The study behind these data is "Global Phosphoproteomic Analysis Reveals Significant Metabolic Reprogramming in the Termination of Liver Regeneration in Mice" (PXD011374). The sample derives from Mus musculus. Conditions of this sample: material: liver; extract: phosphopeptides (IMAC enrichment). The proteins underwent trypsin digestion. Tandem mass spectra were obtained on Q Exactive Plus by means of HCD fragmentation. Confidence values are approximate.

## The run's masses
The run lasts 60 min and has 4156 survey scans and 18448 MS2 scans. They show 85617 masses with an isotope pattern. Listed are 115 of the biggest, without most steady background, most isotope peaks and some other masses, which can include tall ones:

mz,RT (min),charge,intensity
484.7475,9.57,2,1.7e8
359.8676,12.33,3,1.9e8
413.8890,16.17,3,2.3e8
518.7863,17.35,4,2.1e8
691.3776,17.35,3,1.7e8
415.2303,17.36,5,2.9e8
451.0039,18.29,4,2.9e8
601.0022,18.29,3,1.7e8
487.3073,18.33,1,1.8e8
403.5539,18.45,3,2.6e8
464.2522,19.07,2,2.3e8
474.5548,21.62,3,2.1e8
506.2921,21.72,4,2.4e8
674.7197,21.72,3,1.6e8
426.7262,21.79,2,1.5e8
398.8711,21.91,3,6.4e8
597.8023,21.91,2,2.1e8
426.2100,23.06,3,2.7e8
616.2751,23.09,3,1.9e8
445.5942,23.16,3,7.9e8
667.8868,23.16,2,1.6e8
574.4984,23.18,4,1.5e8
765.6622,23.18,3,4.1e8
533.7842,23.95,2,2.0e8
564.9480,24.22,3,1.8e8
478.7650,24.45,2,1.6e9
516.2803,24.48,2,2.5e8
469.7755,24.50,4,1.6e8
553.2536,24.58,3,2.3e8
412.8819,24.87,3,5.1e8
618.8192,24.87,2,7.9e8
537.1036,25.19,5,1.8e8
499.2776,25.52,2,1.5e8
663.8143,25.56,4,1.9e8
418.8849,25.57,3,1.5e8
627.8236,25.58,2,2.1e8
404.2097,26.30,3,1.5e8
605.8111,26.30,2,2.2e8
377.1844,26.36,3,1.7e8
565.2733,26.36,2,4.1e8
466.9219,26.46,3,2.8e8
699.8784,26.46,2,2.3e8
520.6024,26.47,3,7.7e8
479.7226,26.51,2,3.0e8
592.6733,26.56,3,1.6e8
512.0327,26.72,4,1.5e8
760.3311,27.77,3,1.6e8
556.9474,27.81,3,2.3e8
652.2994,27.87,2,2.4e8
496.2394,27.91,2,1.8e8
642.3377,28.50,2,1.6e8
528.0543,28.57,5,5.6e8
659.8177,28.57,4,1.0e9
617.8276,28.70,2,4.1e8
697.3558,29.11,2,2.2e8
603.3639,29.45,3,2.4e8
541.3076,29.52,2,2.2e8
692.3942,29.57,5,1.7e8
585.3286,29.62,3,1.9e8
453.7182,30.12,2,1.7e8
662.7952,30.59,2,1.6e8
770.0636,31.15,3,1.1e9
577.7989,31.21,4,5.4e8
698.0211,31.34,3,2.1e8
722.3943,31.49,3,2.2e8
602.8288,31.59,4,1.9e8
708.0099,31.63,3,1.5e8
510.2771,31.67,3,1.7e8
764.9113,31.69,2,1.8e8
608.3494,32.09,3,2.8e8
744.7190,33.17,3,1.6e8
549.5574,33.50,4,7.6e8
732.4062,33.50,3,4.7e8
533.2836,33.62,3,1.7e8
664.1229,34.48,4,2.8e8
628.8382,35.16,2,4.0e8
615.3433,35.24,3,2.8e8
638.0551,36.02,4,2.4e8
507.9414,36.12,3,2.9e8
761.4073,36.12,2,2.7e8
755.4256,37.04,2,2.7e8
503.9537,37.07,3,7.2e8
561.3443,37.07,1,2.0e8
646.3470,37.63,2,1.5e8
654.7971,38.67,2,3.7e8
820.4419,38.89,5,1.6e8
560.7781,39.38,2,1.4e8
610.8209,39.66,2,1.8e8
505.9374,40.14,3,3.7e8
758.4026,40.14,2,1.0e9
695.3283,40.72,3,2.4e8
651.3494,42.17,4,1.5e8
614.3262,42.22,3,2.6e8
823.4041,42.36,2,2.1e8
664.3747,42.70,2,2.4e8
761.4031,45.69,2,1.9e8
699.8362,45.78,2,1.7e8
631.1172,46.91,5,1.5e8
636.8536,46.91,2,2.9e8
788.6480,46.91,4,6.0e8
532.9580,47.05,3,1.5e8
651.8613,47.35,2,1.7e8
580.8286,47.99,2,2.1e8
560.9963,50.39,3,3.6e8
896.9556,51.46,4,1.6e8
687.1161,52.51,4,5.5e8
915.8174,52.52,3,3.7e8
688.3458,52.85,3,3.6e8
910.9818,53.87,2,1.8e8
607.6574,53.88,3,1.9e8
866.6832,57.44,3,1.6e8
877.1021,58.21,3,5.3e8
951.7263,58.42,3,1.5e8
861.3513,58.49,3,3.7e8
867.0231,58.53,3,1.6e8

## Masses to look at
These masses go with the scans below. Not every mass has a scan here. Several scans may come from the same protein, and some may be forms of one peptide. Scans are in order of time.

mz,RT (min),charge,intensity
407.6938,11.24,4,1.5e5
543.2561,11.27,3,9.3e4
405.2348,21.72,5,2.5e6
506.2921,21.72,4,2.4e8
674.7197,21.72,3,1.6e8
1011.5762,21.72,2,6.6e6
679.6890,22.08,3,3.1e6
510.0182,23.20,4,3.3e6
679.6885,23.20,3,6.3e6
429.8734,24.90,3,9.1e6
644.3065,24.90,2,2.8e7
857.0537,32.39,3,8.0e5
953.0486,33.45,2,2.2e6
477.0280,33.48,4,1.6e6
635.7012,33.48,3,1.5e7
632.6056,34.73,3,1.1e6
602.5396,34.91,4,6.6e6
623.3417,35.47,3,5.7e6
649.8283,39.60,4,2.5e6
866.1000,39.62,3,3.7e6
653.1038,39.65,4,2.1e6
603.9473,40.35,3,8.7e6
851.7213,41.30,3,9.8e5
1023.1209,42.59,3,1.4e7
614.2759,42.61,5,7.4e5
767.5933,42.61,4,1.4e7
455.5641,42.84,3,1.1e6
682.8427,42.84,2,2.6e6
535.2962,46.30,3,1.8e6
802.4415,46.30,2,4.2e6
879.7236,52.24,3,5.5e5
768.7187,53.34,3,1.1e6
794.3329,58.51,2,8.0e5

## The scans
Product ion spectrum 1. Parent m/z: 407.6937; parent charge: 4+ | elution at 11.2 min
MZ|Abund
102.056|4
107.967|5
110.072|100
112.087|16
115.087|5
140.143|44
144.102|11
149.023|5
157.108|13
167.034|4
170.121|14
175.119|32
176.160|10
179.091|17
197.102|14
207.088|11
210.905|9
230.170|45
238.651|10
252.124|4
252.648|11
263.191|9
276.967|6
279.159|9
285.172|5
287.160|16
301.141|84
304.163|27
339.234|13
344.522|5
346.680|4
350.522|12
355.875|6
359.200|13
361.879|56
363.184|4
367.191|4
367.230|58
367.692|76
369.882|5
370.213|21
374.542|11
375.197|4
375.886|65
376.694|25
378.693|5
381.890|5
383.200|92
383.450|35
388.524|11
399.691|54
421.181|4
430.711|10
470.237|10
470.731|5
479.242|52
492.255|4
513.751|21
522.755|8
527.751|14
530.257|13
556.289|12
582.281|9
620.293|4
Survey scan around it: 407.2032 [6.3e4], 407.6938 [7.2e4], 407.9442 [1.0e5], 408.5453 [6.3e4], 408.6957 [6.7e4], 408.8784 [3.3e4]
Peaks accounted for: 175.119: y(1), 304.163: y(2), 530.257: y(4), 430.711: y(7)++, 479.242: y(8)++, 421.181: y(10)+++, 367.230: b(1), 252.648: b(2)++, 157.108: y(1)-H2O, 470.237: y(8)-H2O++, 470.731: y(8)-NH3++, 513.751: y(9)-H3PO4++, 582.281: y(10)-H3PO4++, 287.160: b(3)-H3PO4++, 339.234: a(1), 383.200: prec-H3PO4++++, 102.056: imm E, 110.072: imm H, 112.087: imm R-NH3, 230.170: cleaved tag, 383.450: prec-H3PO4++++ 13C
Likeliest peptide: (tmt)-HHS(ph)PSRSPEER [90%] or (tmt)-HHSPSRS(ph)PEER [5%]
The doubt is over which residue is modified.
From: Nuclear factor related to kappa-B-binding protein (Nfrkb, Q6PIJ4)

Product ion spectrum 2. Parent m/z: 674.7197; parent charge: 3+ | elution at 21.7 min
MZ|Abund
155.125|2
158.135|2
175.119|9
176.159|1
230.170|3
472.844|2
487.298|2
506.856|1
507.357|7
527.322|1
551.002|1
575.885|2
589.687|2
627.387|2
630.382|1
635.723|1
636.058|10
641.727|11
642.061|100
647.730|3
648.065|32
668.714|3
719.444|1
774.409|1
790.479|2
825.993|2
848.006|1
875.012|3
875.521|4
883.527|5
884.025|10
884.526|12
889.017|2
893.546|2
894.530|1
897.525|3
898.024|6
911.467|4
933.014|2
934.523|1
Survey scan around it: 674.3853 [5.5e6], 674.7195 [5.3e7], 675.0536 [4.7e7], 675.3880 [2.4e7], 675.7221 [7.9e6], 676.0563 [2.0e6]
Peaks accounted for: 175.119: y(1), 487.298: y(5), 774.409: y(8), 911.467: y(9), 472.844: b(2)++, 507.357: b(3)-H3PO4++, 575.885: b(4)-H3PO4++, 719.444: b(7)-H3PO4++, 790.479: b(9)-H3PO4++, 825.993: b(10)-H3PO4++, 642.061: prec-H3PO4+++, 668.714: prec-H2O+++, 230.170: cleaved tag
Likeliest peptide: (tmt)-K(tmt)K(tmt)S(ph)HTGEAAAVR [99%]
From: Bcl-2-like protein 13 (Bcl2l13, P59017)

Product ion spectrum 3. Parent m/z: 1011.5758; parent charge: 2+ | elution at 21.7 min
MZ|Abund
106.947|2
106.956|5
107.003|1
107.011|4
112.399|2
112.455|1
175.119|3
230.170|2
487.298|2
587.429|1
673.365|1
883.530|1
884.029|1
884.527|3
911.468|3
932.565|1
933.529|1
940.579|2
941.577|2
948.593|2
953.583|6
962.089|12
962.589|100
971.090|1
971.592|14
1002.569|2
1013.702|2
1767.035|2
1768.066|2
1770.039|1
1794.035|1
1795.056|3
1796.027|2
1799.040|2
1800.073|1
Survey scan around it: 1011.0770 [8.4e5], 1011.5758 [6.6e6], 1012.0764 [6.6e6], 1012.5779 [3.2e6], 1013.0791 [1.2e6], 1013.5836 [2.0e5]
The same neutral mass as scan 2, in a different charge state and at about the same time. The peaks in common include scan 2's y(1), y(5) and y(9).
Peaks accounted for: 175.119: y(1), 487.298: y(5), 673.365: y(7), 911.468: y(9), 587.429: b(1), 1013.702: b(3)-H3PO4, 962.589: prec-H3PO4++, 1002.569: prec-H2O++, 230.170: cleaved tag
Likeliest peptide: (tmt)-K(tmt)K(tmt)S(ph)HTGEAAAVR [90%]
From: Bcl-2-like protein 13 (Bcl2l13, P59017)

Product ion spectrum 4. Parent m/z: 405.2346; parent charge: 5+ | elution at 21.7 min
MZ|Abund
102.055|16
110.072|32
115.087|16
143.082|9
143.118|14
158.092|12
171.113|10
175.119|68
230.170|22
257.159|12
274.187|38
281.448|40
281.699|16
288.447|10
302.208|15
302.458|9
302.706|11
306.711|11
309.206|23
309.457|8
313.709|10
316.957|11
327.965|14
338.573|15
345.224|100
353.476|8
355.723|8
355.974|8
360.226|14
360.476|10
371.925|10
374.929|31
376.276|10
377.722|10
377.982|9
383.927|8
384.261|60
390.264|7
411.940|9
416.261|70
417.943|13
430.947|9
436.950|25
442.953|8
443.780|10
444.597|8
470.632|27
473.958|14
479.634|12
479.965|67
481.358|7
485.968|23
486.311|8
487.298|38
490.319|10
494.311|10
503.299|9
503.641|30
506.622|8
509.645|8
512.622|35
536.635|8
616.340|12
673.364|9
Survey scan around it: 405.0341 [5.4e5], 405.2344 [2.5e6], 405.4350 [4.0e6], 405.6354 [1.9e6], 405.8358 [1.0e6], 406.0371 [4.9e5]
Same neutral mass as scan 3, at another charge and at about the same time. The peaks in common include scan 3's y(1), y(5) and y(7).
Peaks accounted for: 175.119: y(1), 274.187: y(2), 345.224: y(3), 416.261: y(4), 487.298: y(5), 616.340: y(6), 673.364: y(7), 512.622: b(7)+++, 158.092: y(1)-NH3, 257.159: y(2)-NH3, 102.055: imm E, 110.072: imm H, 230.170: cleaved tag
Likeliest peptide: (tmt)-K(tmt)K(tmt)S(ph)HTGEAAAVR [55%] or (tmt)-K(tmt)K(tmt)SHT(ph)GEAAAVR [45%]
The doubt is over which residue is modified.
From: Bcl-2-like protein 13 (Bcl2l13, P59017)

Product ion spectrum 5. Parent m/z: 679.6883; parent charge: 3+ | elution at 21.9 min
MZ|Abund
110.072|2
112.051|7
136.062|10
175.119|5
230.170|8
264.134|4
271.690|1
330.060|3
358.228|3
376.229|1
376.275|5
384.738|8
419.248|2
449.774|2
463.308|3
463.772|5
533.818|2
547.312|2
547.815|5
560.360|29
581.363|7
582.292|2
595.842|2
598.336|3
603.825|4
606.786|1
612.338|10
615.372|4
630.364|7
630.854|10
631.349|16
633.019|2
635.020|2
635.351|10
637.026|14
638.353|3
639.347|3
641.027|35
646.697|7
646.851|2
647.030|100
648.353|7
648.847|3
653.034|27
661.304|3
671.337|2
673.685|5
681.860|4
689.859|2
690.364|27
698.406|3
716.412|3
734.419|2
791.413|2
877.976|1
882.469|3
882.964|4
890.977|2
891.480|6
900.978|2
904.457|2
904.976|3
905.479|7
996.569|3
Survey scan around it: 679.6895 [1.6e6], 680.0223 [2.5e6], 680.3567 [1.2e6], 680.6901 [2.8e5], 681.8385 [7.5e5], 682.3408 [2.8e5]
Peaks accounted for: 376.275: y(1), 463.308: y(2), 560.360: y(3), 271.690: b(2)++, 384.738: b(4)++, 463.772: b(6)++, 547.815: b(8)++, 612.338: b(9)++, 716.412: y(5)-H3PO4, 419.248: b(5)-H2O++, 603.825: b(9)-NH3++, 646.851: b(10)-H2O++, 690.364: b(11)-H3PO4++, 647.030: prec-H3PO4+++, 673.685: prec-H2O+++, 230.170: cleaved tag
Likeliest peptide: (tmt)-RRPESAPAESS(ph)PSK(tmt) [50%] or (tmt)-RRPESAPAES(ph)SPSK(tmt) [45%]
The doubt is over which residue is modified.
From: Son of sevenless homolog 1 (Sos1, Q62245)

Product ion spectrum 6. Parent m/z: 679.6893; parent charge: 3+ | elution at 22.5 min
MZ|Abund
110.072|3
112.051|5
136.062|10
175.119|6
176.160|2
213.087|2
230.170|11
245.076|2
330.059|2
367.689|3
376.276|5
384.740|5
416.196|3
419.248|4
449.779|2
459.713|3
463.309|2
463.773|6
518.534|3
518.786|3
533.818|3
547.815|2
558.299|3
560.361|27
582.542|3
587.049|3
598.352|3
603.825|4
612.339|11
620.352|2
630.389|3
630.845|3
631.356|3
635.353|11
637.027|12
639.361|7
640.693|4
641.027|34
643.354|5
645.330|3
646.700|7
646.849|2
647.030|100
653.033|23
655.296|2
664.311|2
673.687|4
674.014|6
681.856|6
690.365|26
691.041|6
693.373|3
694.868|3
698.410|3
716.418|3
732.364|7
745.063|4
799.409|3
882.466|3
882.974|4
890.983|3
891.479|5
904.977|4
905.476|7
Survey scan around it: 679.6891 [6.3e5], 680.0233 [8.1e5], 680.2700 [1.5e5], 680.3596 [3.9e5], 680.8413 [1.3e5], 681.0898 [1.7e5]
Peaks accounted for: 376.276: y(1), 463.309: y(2), 560.361: y(3), 384.740: b(4)++, 463.773: b(6)++, 547.815: b(8)++, 612.339: b(9)++, 716.418: y(5)-H3PO4, 419.248: b(5)-H2O++, 603.825: b(9)-NH3++, 646.849: b(10)-H2O++, 690.365: b(11)-H3PO4++, 647.030: prec-H3PO4+++, 673.687: prec-H2O+++, 674.014: prec-NH3+++, 230.170: cleaved tag
Likeliest peptide: (tmt)-RRPESAPAESS(ph)PSK(tmt) [60%] or (tmt)-RRPESAPAES(ph)SPSK(tmt) [40%]
The doubt is over which residue is modified.
From: Son of sevenless homolog 1 (Sos1, Q62245)

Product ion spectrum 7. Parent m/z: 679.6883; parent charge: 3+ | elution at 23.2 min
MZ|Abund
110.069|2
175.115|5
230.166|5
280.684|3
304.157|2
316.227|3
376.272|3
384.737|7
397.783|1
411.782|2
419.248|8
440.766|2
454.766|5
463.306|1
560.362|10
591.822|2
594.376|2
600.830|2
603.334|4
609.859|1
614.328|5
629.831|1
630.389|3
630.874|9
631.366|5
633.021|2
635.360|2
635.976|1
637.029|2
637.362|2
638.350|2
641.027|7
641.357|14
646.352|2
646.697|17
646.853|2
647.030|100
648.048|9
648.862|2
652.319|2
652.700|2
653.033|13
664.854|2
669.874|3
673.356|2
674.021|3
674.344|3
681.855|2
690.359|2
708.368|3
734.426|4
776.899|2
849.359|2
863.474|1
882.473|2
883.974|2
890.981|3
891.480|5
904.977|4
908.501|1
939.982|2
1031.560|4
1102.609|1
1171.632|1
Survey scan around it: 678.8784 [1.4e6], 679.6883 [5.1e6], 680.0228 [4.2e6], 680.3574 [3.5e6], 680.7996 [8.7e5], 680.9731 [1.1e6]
Peaks accounted for: 376.272: y(1), 463.306: y(2), 560.362: y(3), 280.684: y(3)++, 734.426: y(5), 863.474: y(6), 1031.560: y(8), 1102.609: y(9), 384.737: b(4)++, 652.319: b(9)++, 1171.632: y(10)-H3PO4, 419.248: b(5)-H3PO4++, 454.766: b(6)-H3PO4++, 603.334: b(9)-H3PO4++, 646.853: b(10)-H3PO4++, 690.359: b(11)-H3PO4++, 647.030: prec-H3PO4+++, 674.021: prec-NH3+++
Likeliest peptide: (tmt)-RRPES(ph)APAESSPSK(tmt) [99%]
From: Son of sevenless homolog 1 (Sos1, Q62245)

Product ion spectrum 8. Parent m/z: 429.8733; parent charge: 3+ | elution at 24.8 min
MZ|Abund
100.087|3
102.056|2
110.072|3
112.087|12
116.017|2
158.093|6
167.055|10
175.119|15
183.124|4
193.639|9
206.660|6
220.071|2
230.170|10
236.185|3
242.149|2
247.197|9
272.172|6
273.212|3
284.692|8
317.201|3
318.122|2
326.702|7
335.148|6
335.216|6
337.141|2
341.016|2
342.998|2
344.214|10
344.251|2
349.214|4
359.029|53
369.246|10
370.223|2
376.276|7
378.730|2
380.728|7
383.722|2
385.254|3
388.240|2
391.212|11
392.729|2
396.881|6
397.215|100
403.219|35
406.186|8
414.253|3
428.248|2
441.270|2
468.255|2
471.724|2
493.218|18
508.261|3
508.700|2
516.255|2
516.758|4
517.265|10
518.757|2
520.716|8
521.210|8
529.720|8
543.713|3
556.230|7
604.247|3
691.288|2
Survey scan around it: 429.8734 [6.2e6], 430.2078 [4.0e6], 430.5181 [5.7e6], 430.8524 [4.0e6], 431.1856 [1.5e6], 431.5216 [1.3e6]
Peaks accounted for: 175.119: y(1), 335.148: y(2), 406.186: y(3), 493.218: y(4), 193.639: b(1)++, 158.093: y(1)-NH3, 318.122: y(2)-NH3, 604.247: y(5)-H2O, 691.288: y(6)-H3PO4, 284.692: b(3)-H3PO4++, 349.214: b(4)-H3PO4++, 392.729: b(5)-H3PO4++, 428.248: b(6)-H3PO4++, 508.261: b(7)-H3PO4++, 397.215: prec-H3PO4+++, 102.056: imm E, 112.087: imm R-NH3, 230.170: cleaved tag
Likeliest peptide: (tmt)-RLS(ph)ESAC(cam)R [99%]
From: Son of sevenless homolog 1 (Sos1, Q62245)

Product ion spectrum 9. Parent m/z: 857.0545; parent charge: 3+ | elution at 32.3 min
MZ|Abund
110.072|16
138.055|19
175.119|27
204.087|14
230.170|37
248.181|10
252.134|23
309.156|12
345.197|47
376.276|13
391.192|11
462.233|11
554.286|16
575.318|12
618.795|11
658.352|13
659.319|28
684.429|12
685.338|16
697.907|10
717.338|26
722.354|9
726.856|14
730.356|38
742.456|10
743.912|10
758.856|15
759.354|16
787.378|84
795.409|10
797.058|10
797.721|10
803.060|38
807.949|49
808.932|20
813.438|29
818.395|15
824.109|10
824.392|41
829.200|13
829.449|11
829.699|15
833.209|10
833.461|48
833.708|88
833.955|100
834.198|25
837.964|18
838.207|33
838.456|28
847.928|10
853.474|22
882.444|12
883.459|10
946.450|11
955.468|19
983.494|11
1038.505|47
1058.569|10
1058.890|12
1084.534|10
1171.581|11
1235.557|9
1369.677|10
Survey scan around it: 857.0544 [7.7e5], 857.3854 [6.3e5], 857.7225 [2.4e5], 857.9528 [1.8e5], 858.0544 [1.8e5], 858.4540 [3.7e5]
Peaks accounted for: 175.119: y(1), 391.192: y(3), 462.233: y(4), 575.318: y(5), 722.354: y(6), 1235.557: y(11), 717.338: y(13)++, 345.197: b(1), 659.319: b(4), 730.356: b(5), 787.378: b(6), 955.468: b(8), 658.352: y(6)-CH4SO, 795.409: y(7)-CH4SO, 882.444: y(8)-CH4SO, 983.494: y(9)-CH4SO, 1084.534: y(10)-CH4SO, 1369.677: y(13)-CH4SO, 685.338: y(13)-CH4SO++, 758.856: y(14)-H3PO4++, 1038.505: b(9)-H3PO4, 824.392: prec-H3PO4+++, 110.072: imm H, 230.170: cleaved tag, 759.354: y(14)-H3PO4++ 13C
Likeliest peptide: (tmt)-N(deam)GQEAGPAT(ph)PTSTTSHM(ox)LASER [75%]
From: Interferon-activable protein 204 (Ifi204, P0DOV2) (or a close relative), if the peptide is right

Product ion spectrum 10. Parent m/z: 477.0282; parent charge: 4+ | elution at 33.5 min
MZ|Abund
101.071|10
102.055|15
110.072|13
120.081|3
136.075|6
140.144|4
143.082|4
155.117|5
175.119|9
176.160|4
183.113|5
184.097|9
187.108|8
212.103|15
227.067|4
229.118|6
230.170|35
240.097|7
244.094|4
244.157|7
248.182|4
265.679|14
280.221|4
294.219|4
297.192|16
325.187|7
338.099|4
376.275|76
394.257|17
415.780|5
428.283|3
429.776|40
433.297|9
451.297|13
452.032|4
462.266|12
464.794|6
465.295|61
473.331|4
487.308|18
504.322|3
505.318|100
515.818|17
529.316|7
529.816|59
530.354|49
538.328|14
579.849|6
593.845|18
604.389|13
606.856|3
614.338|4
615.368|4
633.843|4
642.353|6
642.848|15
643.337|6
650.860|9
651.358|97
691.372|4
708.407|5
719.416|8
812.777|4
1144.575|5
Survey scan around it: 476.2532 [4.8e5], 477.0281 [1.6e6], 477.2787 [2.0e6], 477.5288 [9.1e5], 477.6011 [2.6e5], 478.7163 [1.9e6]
Peaks accounted for: 376.275: y(1), 505.318: y(2), 604.389: y(3), 719.416: y(4), 394.257: b(3)++, 429.776: b(4)++, 465.295: b(5)++, 529.816: b(6)++, 593.845: b(7)++, 651.358: b(8)++, 487.308: y(2)-H2O, 244.157: y(2)-H2O++, 642.353: b(8)-H2O++, 642.848: b(8)-NH3++, 143.082: internal AA, 229.118: internal VE, 244.094: internal QD, 101.071: imm Q, 102.055: imm E, 230.170: cleaved tag
Likeliest peptide: (tmt)-AK(tmt)EAAEQDVEK(tmt) [99%]
From: Large ribosomal subunit protein eL13 (Rpl13, P47963)

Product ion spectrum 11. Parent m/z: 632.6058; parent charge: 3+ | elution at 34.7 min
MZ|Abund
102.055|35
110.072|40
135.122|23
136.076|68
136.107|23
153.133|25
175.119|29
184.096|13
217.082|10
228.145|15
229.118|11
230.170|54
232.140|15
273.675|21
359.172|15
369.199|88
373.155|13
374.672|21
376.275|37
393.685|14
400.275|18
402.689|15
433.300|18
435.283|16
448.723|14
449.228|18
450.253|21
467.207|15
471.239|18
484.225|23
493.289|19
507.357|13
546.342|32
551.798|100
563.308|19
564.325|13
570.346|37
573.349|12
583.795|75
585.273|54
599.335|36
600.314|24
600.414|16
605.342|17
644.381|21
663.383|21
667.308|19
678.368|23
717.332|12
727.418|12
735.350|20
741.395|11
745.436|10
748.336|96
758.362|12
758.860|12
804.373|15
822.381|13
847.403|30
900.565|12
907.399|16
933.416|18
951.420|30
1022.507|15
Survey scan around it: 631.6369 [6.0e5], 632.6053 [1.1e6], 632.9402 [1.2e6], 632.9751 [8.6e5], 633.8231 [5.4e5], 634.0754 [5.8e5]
Peaks accounted for: 175.119: y(1), 232.140: y(2), 369.199: y(3), 484.225: y(4), 585.273: y(5), 748.336: y(6), 374.672: y(6)++, 847.403: y(7), 450.253: b(2), 735.350: b(5)-H3PO4, 822.381: b(6)-H3PO4, 951.420: b(7)-H3PO4, 102.055: imm E, 110.072: imm H, 136.076: imm Y, 230.170: cleaved tag
Likeliest peptide: (tmt)-GYTS(ph)DSEVYTDHGR [65%] or (tmt)-GYTSDS(ph)EVYTDHGR [20%] or (tmt)-GYT(ph)SDSEVYTDHGR [15%]
The doubt is over which residue is modified.
From: Golgi-specific brefeldin A-resistance guanine nucleotide exchange factor 1 (Gbf1, Q6DFZ1)

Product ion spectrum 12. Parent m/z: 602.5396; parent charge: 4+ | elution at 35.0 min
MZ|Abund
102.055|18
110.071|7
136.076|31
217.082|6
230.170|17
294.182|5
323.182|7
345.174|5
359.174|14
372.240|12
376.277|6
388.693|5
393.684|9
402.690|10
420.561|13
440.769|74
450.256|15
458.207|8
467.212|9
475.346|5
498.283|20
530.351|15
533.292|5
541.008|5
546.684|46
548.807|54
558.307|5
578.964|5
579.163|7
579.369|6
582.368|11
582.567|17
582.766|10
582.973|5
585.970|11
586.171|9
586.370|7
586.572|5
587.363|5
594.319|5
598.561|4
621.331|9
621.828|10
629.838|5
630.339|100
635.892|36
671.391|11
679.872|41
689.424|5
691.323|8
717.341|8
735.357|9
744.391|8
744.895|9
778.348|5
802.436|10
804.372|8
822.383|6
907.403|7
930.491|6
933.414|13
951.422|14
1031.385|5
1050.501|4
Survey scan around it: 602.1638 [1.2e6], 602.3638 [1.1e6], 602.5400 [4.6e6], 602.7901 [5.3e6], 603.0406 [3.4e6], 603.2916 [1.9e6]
Peaks accounted for: 376.277: y(1), 530.351: y(3), 372.240: y(5)++, 440.769: y(6)++, 294.182: y(6)+++, 498.283: y(7)++, 548.807: y(8)++, 630.339: y(9)++, 420.561: y(9)+++, 679.872: y(10)++, 744.391: y(11)++, 450.256: b(2), 621.331: y(9)-H2O++, 621.828: y(9)-NH3++, 533.292: b(3)-H3PO4, 735.357: b(5)-H3PO4, 822.383: b(6)-H3PO4, 951.422: b(7)-H3PO4, 1031.385: b(7)-H2O, 1050.501: b(8)-H3PO4, 217.082: internal SE, 102.055: imm E, 110.071: imm H, 136.076: imm Y, 230.170: cleaved tag, 744.895: y(11)++ 13C
Likeliest peptide: (tmt)-GYT(ph)SDSEVYTDHGRPGK(tmt) [55%] or (tmt)-GYTS(ph)DSEVYTDHGRPGK(tmt) [35%] or (tmt)-GYTSDS(ph)EVYTDHGRPGK(tmt) [10%]
The doubt is over which residue is modified.
From: Golgi-specific brefeldin A-resistance guanine nucleotide exchange factor 1 (Gbf1, Q6DFZ1)

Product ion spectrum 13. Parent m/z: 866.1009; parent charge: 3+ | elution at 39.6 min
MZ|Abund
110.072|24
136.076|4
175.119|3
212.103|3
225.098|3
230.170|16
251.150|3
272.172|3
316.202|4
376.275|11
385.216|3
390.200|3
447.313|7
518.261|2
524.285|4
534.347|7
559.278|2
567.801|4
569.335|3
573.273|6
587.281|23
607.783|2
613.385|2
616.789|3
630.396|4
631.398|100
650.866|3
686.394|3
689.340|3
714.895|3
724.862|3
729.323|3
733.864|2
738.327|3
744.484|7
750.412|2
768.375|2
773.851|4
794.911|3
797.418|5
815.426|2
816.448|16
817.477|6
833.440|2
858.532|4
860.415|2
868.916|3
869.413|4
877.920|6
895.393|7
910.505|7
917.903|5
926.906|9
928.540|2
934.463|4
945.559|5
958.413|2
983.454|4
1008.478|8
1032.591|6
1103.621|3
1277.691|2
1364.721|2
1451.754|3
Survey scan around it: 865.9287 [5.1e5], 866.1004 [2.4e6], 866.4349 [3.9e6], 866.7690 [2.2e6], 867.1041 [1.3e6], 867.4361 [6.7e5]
Peaks accounted for: 376.275: y(1), 447.313: y(2), 534.347: y(3), 631.398: y(4), 316.202: y(4)++, 744.484: y(5), 858.532: y(6), 945.559: y(7), 1032.591: y(8), 1103.621: y(9), 1277.691: y(11), 1364.721: y(12), 1451.754: y(13), 794.911: y(14)++, 390.200: b(1), 518.261: b(2), 895.393: b(5), 1008.478: b(6), 573.273: b(7)++, 616.789: b(8)++, 926.906: b(15)++, 983.454: b(16)++, 613.385: y(4)-H2O, 928.540: y(7)-NH3, 587.281: b(3)-H3PO4, 797.418: b(5)-H3PO4, 910.505: b(6)-H3PO4, 524.285: b(7)-H3PO4++, 567.801: b(8)-H3PO4++, 607.783: b(8)-H2O++, 738.327: b(11)-H2O++, 733.864: b(12)-H3PO4++, 773.851: b(12)-H2O++, 877.920: b(15)-H3PO4++, 917.903: b(15)-H2O++, 934.463: b(16)-H3PO4++, 833.440: prec-H3PO4+++, 860.415: prec-NH3+++, 225.098: internal HS, 251.150: internal LH, 110.072: imm H, 230.170: cleaved tag
Likeliest peptide: (tmt)-C(cam)QS(ph)PILHSSSSASSNIPSAK(tmt) [99%]
From: Interferon-activable protein 204 (Ifi204, P0DOV2)

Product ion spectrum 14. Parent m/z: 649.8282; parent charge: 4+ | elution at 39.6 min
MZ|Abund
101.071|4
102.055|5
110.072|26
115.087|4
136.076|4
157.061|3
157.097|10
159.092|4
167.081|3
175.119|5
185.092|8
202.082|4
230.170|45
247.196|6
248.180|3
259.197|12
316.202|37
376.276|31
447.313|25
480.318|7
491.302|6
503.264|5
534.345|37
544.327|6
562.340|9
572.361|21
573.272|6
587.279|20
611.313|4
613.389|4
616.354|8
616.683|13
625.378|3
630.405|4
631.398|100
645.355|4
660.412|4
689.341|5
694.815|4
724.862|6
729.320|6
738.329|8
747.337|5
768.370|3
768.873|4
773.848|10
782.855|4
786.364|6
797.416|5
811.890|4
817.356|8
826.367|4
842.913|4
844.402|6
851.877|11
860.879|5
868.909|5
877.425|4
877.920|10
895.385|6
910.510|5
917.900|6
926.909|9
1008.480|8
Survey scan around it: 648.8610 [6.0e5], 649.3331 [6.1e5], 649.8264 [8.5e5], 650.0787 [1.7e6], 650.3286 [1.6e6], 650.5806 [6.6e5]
Same neutral mass as scan 13, in a different charge state and at about the same time. The peaks in common include scan 13's b(6), b(7)++, b(15)++, y(1), y(2), y(3), y(4) and y(4)++.
Peaks accounted for: 376.276: y(1), 447.313: y(2), 534.345: y(3), 631.398: y(4), 316.202: y(4)++, 1008.480: b(6), 573.272: b(7)++, 747.337: b(11)++, 782.855: b(12)++, 826.367: b(13)++, 926.909: b(15)++, 613.389: y(4)-H2O, 587.279: b(3)-H3PO4, 797.416: b(5)-H3PO4, 910.510: b(6)-H3PO4, 611.313: b(9)-H3PO4++, 694.815: b(10)-H2O++, 738.329: b(11)-H2O++, 773.848: b(12)-H2O++, 860.879: b(14)-H2O++, 877.920: b(15)-H3PO4++, 917.900: b(15)-H2O++, 157.097: internal PS-CO, 167.081: internal PS-H2O, 185.092: internal PS, 202.082: internal SN, 101.071: imm Q, 110.072: imm H, 230.170: cleaved tag
Likeliest peptide: (tmt)-C(cam)QS(ph)PILHSSSSASSNIPSAK(tmt) [99%]
From: Interferon-activable protein 204 (Ifi204, P0DOV2)

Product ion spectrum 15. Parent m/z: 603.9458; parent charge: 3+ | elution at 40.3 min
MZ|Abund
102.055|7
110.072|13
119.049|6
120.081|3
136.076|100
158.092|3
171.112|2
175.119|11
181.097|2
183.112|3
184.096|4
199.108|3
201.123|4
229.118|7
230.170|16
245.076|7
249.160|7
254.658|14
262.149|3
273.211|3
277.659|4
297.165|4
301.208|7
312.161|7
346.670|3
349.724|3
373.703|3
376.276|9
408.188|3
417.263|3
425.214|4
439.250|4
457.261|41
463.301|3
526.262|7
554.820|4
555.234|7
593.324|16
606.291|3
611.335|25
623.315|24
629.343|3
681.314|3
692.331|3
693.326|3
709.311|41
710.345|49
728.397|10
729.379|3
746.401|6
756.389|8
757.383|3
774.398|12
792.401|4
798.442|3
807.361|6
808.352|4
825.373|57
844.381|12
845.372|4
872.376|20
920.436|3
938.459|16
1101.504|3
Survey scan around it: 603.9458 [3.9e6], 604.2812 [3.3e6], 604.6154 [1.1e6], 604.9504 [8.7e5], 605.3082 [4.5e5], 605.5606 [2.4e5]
Peaks accounted for: 175.119: y(1), 262.149: y(2), 425.214: y(3), 526.262: y(4), 623.315: y(5), 312.161: y(5)++, 710.345: y(6), 825.373: y(7), 938.459: y(8), 301.208: b(1), 555.234: b(3), 709.311: b(5), 872.376: b(6), 158.092: y(1)-NH3, 408.188: y(3)-NH3, 606.291: y(5)-NH3, 692.331: y(6)-H2O, 693.326: y(6)-NH3, 346.670: y(6)-H2O++, 807.361: y(7)-H2O, 808.352: y(7)-NH3, 457.261: b(3)-H3PO4, 611.335: b(5)-H3PO4, 774.398: b(6)-H3PO4, 273.211: a(1), 681.314: a(5), 844.381: a(6), 171.112: internal PT-CO, 181.097: internal PT-H2O, 199.108: internal PT, 201.123: internal ID-CO, 229.118: internal ID, 136.076: imm Y, 230.170: cleaved tag
Likeliest peptide: (tmt)-ASS(ph)PGYIDSPTYSR [75%] or (tmt)-AS(ph)SPGYIDSPTYSR [25%]
The doubt is over which residue is modified.
From: Actin-binding LIM protein 3 (Ablim3, Q69ZX8)

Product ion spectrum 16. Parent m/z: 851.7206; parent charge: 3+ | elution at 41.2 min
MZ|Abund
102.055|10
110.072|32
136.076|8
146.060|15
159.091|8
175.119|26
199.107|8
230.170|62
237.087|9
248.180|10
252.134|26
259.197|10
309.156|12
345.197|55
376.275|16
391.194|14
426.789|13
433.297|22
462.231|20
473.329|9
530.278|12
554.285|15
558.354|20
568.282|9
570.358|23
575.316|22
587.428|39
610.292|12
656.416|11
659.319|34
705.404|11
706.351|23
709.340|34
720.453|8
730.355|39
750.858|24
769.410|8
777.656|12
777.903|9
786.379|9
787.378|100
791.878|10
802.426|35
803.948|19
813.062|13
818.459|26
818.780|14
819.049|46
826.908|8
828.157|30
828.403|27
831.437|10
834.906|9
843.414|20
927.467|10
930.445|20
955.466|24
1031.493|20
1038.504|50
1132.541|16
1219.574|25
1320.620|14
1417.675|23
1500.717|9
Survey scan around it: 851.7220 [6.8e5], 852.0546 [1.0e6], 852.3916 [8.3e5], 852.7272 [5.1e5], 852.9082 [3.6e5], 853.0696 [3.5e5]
Peaks accounted for: 175.119: y(1), 391.194: y(3), 462.231: y(4), 575.316: y(5), 706.351: y(6), 843.414: y(7), 930.445: y(8), 1031.493: y(9), 1132.541: y(10), 1219.574: y(11), 610.292: y(11)++, 1320.620: y(12), 1417.675: y(13), 709.340: y(13)++, 345.197: b(1), 530.278: b(3), 659.319: b(4), 730.355: b(5), 787.378: b(6), 955.466: b(8), 1500.717: y(14)-H3PO4, 750.858: y(14)-H3PO4++, 786.379: y(15)-H3PO4++, 834.906: y(16)-H3PO4++, 1038.504: b(9)-H3PO4, 927.467: a(8), 199.107: internal PT, 102.055: imm E, 110.072: imm H, 230.170: cleaved tag
Likeliest peptide: (tmt)-N(deam)GQEAGPAT(ph)PTSTTSHMLASER [90%]
From: Interferon-activable protein 204 (Ifi204, P0DOV2) (or a close relative)

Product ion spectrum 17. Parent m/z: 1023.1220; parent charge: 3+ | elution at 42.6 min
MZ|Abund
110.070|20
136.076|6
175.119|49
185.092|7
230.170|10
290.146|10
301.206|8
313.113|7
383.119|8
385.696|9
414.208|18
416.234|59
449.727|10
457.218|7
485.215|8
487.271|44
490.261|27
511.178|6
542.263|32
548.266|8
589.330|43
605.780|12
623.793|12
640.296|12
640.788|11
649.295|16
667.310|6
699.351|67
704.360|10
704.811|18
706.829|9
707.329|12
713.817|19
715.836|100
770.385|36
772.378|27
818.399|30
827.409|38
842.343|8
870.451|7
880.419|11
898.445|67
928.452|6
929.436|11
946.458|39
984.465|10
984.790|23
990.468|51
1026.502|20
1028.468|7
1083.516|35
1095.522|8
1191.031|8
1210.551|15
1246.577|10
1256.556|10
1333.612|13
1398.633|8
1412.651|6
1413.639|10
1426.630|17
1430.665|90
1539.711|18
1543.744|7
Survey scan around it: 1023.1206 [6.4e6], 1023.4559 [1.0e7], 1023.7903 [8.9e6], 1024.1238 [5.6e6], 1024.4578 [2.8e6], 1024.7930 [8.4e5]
Peaks accounted for: 175.119: y(1), 290.146: y(2), 490.261: y(4), 589.330: y(5), 704.360: y(6), 818.399: y(7), 946.458: y(8), 1083.516: y(9), 542.263: y(9)++, 1246.577: y(10), 623.793: y(10)++, 1333.612: y(11), 667.310: y(11)++, 1430.665: y(12), 715.836: y(12)++, 1543.744: y(13), 772.378: y(13)++, 880.419: y(15)++, 301.206: b(1), 416.234: b(2), 487.271: b(3), 699.351: b(5), 770.385: b(6), 827.409: b(7), 898.445: b(8), 1026.502: b(9), 928.452: y(8)-H2O, 929.436: y(8)-NH3, 1412.651: y(12)-H2O, 1413.639: y(12)-NH3, 706.829: y(12)-H2O++, 707.329: y(12)-NH3++, 1095.522: b(10)-H3PO4, 1210.551: b(11)-H3PO4, 1426.630: b(13)-H3PO4, 1539.711: b(14)-H3PO4, 1191.031: b(21)-H3PO4++, 870.451: a(8), 990.468: prec-H3PO4+++, 185.092: internal PS, 485.215: internal PSYH, 110.070: imm H, 136.076: imm Y, 230.170: cleaved tag
Likeliest peptide: (tmt)-ADAPDAGAQS(ph)DSELPSYHQNDVSLDR [98%]
From: Golgi-specific brefeldin A-resistance guanine nucleotide exchange factor 1 (Gbf1, Q6DFZ1)

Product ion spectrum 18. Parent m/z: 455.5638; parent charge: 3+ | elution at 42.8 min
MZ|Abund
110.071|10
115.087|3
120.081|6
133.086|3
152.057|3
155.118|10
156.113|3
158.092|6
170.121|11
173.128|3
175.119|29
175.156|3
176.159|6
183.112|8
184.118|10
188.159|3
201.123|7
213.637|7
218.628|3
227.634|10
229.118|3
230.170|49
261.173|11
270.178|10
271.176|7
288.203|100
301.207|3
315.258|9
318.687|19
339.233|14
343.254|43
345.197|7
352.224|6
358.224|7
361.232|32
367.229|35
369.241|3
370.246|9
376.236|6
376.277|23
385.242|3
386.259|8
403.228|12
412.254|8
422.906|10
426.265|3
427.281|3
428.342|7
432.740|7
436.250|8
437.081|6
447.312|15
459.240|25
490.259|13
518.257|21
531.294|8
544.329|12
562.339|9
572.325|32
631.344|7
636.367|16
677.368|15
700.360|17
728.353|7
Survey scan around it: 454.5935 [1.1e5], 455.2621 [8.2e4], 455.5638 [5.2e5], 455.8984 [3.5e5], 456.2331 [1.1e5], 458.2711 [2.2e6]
Peaks accounted for: 175.119: y(1), 288.203: y(2), 403.228: y(3), 518.257: y(4), 631.344: y(5), 367.229: b(1), 184.118: b(1)++, 227.634: b(2)++, 158.092: y(1)-NH3, 271.176: y(2)-NH3, 700.360: y(6)-H3PO4, 436.250: b(2)-H2O, 218.628: b(2)-H2O++, 636.367: b(4)-H3PO4, 318.687: b(4)-H3PO4++, 432.740: b(6)-H3PO4++, 490.259: b(7)-H3PO4++, 339.233: a(1), 426.265: a(2), 422.906: prec-H3PO4+++, 173.128: internal SL-CO, 183.112: internal SL-H2O, 201.123: internal SL, 229.118: internal LD, 110.071: imm H, 230.170: cleaved tag
Likeliest peptide: (tmt)-HSLS(ph)LDDIR [90%] or (tmt)-HS(ph)LSLDDIR [5%]
The doubt is over which residue is modified.
From: FERM domain-containing protein 6 (Frmd6, Q8C0V9)

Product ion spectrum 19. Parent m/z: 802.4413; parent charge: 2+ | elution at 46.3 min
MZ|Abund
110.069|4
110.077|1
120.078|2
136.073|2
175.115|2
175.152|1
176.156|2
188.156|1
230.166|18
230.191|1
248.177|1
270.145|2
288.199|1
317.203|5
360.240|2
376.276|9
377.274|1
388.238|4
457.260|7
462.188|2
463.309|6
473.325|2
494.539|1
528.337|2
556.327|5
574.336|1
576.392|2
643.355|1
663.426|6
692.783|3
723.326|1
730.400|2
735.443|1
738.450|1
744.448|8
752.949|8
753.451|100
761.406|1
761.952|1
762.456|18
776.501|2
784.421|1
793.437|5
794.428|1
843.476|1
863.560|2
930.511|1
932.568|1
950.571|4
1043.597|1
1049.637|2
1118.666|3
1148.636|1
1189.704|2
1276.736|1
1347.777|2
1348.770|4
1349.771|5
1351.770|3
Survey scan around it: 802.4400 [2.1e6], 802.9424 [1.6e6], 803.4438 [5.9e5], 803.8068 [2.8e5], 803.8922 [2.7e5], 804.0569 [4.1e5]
Peaks accounted for: 376.276: y(1), 463.309: y(2), 576.392: y(3), 663.426: y(4), 776.501: y(5), 950.571: y(7), 1049.637: y(8), 317.203: b(1), 388.238: b(2), 932.568: y(7)-H2O, 1118.666: y(9)-H3PO4, 1189.704: y(10)-H3PO4, 457.260: b(3)-H3PO4, 556.327: b(4)-H3PO4, 643.355: b(5)-H3PO4, 723.326: b(5)-H2O, 730.400: b(6)-H3PO4, 843.476: b(7)-H3PO4, 930.511: b(8)-H3PO4, 1043.597: b(9)-H3PO4, 360.240: a(2), 753.451: prec-H3PO4++, 793.437: prec-H2O++
Likeliest peptide: (tmt)-SAS(ph)VSSISLSK(tmt) [99%]
From: Son of sevenless homolog 1 (Sos1, Q62245)

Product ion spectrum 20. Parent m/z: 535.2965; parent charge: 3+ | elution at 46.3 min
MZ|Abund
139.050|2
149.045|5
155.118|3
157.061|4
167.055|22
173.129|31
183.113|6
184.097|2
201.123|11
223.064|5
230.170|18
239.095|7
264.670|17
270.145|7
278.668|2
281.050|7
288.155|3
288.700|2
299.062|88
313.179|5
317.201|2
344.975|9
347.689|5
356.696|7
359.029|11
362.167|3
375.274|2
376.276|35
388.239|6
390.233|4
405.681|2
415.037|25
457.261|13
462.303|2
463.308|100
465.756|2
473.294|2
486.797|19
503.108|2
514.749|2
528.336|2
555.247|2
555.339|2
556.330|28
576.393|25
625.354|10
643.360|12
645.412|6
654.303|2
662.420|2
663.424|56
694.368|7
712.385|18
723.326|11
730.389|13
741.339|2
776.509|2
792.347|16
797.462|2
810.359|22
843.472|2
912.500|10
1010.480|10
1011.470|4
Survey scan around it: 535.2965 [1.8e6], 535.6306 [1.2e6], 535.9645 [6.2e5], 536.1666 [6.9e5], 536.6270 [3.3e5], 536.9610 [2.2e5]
The same neutral mass as scan 19, at another charge and at about the same time. Recurring here: scan 19's b(1), b(2), y(1), y(2), y(3), y(4) and y(5).
Peaks accounted for: 376.276: y(1), 463.308: y(2), 576.393: y(3), 288.700: y(3)++, 663.424: y(4), 776.509: y(5), 317.201: b(1), 388.239: b(2), 654.303: b(4), 741.339: b(5), 645.412: y(4)-H2O, 457.261: b(3)-H3PO4, 556.330: b(4)-H3PO4, 643.360: b(5)-H3PO4, 723.326: b(5)-H2O, 730.389: b(6)-H3PO4, 810.359: b(6)-H2O, 843.472: b(7)-H3PO4, 1010.480: b(8)-H2O, 173.129: internal SI-CO, 183.113: internal SI-H2O, 201.123: internal SI, 270.145: internal SSI-H2O, 288.155: internal SSI, 230.170: cleaved tag
Likeliest peptide: (tmt)-SAS(ph)VSSISLSK(tmt) [99%]
From: Son of sevenless homolog 1 (Sos1, Q62245)

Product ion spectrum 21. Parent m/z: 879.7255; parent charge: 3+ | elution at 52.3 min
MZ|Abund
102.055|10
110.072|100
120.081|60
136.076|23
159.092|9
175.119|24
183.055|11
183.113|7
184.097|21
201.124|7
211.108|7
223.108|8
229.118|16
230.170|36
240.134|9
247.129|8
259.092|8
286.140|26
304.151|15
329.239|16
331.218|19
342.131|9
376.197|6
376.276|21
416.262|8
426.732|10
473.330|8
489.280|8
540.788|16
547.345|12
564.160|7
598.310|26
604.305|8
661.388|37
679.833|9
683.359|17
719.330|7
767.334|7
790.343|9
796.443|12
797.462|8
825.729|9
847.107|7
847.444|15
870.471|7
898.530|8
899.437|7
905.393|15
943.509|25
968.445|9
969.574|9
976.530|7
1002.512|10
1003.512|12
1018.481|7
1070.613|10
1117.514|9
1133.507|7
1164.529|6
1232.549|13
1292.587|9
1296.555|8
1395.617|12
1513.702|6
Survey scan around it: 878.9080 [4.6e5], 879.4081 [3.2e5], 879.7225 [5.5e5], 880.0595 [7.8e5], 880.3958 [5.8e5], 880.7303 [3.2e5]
Peaks accounted for: 175.119: y(1), 1296.555: y(11), 331.218: b(1), 1232.549: y(11)-CH4SO, 1395.617: y(12)-CH4SO, 683.359: b(5)-H3PO4, 796.443: b(6)-H3PO4, 943.509: b(7)-H3PO4, 540.788: b(8)-H3PO4++, 679.833: b(10)-H3PO4++, 1117.514: b(18)-H3PO4++, 110.072: imm H, 120.081: imm F, 136.076: imm Y, 159.092: imm W, 230.170: cleaved tag
Likeliest peptide: (tmt)-TPS(ph)ADLFHYDSM(ox)NAVNWGMR [70%] or (tmt)-TPS(ph)ADLFHYDSMNAVNWGM(ox)R [15%]
The doubt is over which residue is modified.
From: Actin-binding LIM protein 3 (Ablim3, Q69ZX8)

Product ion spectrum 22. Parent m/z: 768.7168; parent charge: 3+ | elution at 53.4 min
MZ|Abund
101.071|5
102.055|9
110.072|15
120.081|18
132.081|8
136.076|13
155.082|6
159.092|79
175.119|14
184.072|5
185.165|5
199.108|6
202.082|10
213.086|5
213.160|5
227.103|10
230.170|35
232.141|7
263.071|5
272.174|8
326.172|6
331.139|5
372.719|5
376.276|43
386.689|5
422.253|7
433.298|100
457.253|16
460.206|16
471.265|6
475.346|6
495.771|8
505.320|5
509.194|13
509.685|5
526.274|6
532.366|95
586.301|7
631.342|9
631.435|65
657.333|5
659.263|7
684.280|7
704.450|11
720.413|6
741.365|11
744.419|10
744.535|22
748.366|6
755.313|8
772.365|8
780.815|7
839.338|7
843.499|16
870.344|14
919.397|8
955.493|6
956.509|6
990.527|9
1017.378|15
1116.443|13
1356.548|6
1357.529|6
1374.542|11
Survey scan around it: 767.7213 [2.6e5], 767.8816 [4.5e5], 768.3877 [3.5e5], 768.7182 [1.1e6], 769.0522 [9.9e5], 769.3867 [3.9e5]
Peaks accounted for: 376.276: y(1), 433.298: y(2), 532.366: y(3), 631.435: y(4), 684.280: b(4), 755.313: b(5), 870.344: b(6), 1017.378: b(7), 1116.443: b(8), 1374.542: b(11), 586.301: b(4)-H3PO4, 657.333: b(5)-H3PO4, 772.365: b(6)-H3PO4, 919.397: b(7)-H3PO4, 1356.548: b(11)-H2O, 1357.529: b(11)-NH3, 184.072: internal NS-H2O, 185.165: internal LV-CO, 202.082: internal NS, 213.160: internal LV, 263.071: internal DM(ox), 331.139: internal SGW, 159.092: imm W, 230.170: cleaved tag
Likeliest peptide: (tmt)-SAT(ph)DADM(ox)VNSGWLVVGK(tmt) [55%] or (tmt)-S(ph)ATDADM(ox)VNSGWLVVGK(tmt) [45%]
The doubt is over which residue is modified.
From: Golgi-specific brefeldin A-resistance guanine nucleotide exchange factor 1 (Gbf1, Q6DFZ1)

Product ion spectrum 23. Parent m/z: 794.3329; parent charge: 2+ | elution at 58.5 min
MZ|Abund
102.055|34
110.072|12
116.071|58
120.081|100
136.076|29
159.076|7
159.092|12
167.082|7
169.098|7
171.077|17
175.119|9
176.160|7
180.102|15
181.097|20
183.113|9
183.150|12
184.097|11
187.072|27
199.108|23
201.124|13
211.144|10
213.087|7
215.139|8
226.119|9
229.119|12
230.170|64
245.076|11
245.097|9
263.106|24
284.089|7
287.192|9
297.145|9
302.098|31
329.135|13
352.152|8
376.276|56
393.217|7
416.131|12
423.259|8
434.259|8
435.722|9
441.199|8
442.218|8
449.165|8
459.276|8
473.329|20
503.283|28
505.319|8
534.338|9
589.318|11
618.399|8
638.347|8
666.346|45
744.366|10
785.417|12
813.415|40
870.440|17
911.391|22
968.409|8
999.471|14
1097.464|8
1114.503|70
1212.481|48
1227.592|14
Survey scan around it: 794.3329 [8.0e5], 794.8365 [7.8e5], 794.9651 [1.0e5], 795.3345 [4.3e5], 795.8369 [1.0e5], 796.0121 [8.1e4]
Peaks accounted for: 116.071: y(1), 263.106: y(2), 287.192: b(1), 434.259: b(2), 911.391: b(5), 968.409: b(6), 1097.464: b(7), 1212.481: b(8), 199.108: y(2)-CH4SO, 245.097: y(2)-H2O, 503.283: b(3)-H3PO4, 666.346: b(4)-H3PO4, 813.415: b(5)-H3PO4, 870.440: b(6)-H3PO4, 999.471: b(7)-H3PO4, 1114.503: b(8)-H3PO4, 1227.592: b(9)-H3PO4, 159.076: internal GE-CO, 187.072: internal GE, 201.124: internal DL-CO, 229.119: internal DL, 245.076: internal ED, 284.089: internal GED-H2O, 302.098: internal GED, 449.165: internal FGED, 102.055: imm E, 120.081: imm F, 136.076: imm Y, 230.170: cleaved tag
Likeliest peptide: (tmt)-GFS(ph)YFGEDLM(ox)P [99%]
From: Protein kinase C epsilon type (Prkce, P16054)

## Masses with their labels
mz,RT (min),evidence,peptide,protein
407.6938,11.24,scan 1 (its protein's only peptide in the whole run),(tmt)-HHS(ph)PSRSPEER (site uncertain),Nfrkb (rests on one peptide)
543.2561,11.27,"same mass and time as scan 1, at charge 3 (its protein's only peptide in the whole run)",(tmt)-HHS(ph)PSRSPEER (site uncertain),Nfrkb (rests on one peptide)
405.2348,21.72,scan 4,(tmt)-K(tmt)K(tmt)S(ph)HTGEAAAVR (site uncertain),Bcl2l13
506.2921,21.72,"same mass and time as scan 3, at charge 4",(tmt)-K(tmt)K(tmt)S(ph)HTGEAAAVR,Bcl2l13
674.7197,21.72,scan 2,(tmt)-K(tmt)K(tmt)S(ph)HTGEAAAVR,Bcl2l13
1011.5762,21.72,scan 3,(tmt)-K(tmt)K(tmt)S(ph)HTGEAAAVR,Bcl2l13
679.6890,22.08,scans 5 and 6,(tmt)-RRPESAPAESS(ph)PSK(tmt) (site uncertain),Sos1
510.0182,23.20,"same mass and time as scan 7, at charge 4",(tmt)-RRPES(ph)APAESSPSK(tmt),Sos1
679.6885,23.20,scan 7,(tmt)-RRPES(ph)APAESSPSK(tmt),Sos1
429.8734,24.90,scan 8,(tmt)-RLS(ph)ESAC(cam)R,Sos1
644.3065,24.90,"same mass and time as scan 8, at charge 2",(tmt)-RLS(ph)ESAC(cam)R,Sos1
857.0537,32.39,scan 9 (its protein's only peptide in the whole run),(tmt)-N(deam)GQEAGPAT(ph)PTSTTSHM(ox)LASER (uncertain),"Ifi204 (or a close relative), if the peptide is right (rests on one peptide)"
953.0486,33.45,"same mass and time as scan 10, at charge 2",(tmt)-AK(tmt)EAAEQDVEK(tmt),Rpl13
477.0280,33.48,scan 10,(tmt)-AK(tmt)EAAEQDVEK(tmt),Rpl13
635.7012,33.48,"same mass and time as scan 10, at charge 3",(tmt)-AK(tmt)EAAEQDVEK(tmt),Rpl13
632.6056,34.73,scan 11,(tmt)-GYTS(ph)DSEVYTDHGR (site uncertain),Gbf1
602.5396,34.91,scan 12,(tmt)-GYT(ph)SDSEVYTDHGRPGK(tmt) (site uncertain),Gbf1
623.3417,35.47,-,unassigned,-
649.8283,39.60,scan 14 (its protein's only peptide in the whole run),(tmt)-C(cam)QS(ph)PILHSSSSASSNIPSAK(tmt),Ifi204 (rests on one peptide)
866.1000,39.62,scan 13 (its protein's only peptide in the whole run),(tmt)-C(cam)QS(ph)PILHSSSSASSNIPSAK(tmt),Ifi204 (rests on one peptide)
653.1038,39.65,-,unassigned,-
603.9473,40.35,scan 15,(tmt)-ASS(ph)PGYIDSPTYSR (site uncertain),Ablim3
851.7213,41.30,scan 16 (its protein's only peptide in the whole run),(tmt)-N(deam)GQEAGPAT(ph)PTSTTSHMLASER,Ifi204 (or a close relative) (rests on one peptide)
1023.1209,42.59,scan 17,(tmt)-ADAPDAGAQS(ph)DSELPSYHQNDVSLDR,Gbf1
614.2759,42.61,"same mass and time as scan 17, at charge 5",(tmt)-ADAPDAGAQS(ph)DSELPSYHQNDVSLDR,Gbf1
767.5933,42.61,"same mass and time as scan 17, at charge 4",(tmt)-ADAPDAGAQS(ph)DSELPSYHQNDVSLDR,Gbf1
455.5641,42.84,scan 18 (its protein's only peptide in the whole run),(tmt)-HSLS(ph)LDDIR (site uncertain),Frmd6 (rests on one peptide)
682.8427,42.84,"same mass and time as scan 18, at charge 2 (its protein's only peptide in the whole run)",(tmt)-HSLS(ph)LDDIR (site uncertain),Frmd6 (rests on one peptide)
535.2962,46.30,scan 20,(tmt)-SAS(ph)VSSISLSK(tmt),Sos1
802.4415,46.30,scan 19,(tmt)-SAS(ph)VSSISLSK(tmt),Sos1
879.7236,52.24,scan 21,(tmt)-TPS(ph)ADLFHYDSM(ox)NAVNWGMR (site uncertain),Ablim3
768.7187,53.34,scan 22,(tmt)-SAT(ph)DADM(ox)VNSGWLVVGK(tmt) (site uncertain),Gbf1
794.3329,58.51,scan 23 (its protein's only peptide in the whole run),(tmt)-GFS(ph)YFGEDLM(ox)P,Prkce (rests on one peptide)

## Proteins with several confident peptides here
- Scans 5, 6, 7, 8, 19 and 20: 3 peptides of Son of sevenless homolog 1 (Sos1, Q62245). These scans cover residues 399-406, 1118-1128 and 1143-1156 of its 1319 residues.
- Scans 11, 12, 17 and 22: 4 peptides of Golgi-specific brefeldin A-resistance guanine nucleotide exchange factor 1 (Gbf1, Q6DFZ1). These scans cover residues 1289-1331 and 1335-1351 of its 1861 residues.
- Scans 13, 14 and 16: 2 peptides of Interferon-activable protein 204 (Ifi204, P0DOV2). These scans cover residues 98-119 and 188-207 of its 619 residues. 1 of the peptides could also come from a close relative. Scan 9 may belong here too.
- Scans 15 and 21: 2 peptides of Actin-binding LIM protein 3 (Ablim3, Q69ZX8). These scans cover residues 371-384 and 596-615 of its 682 residues.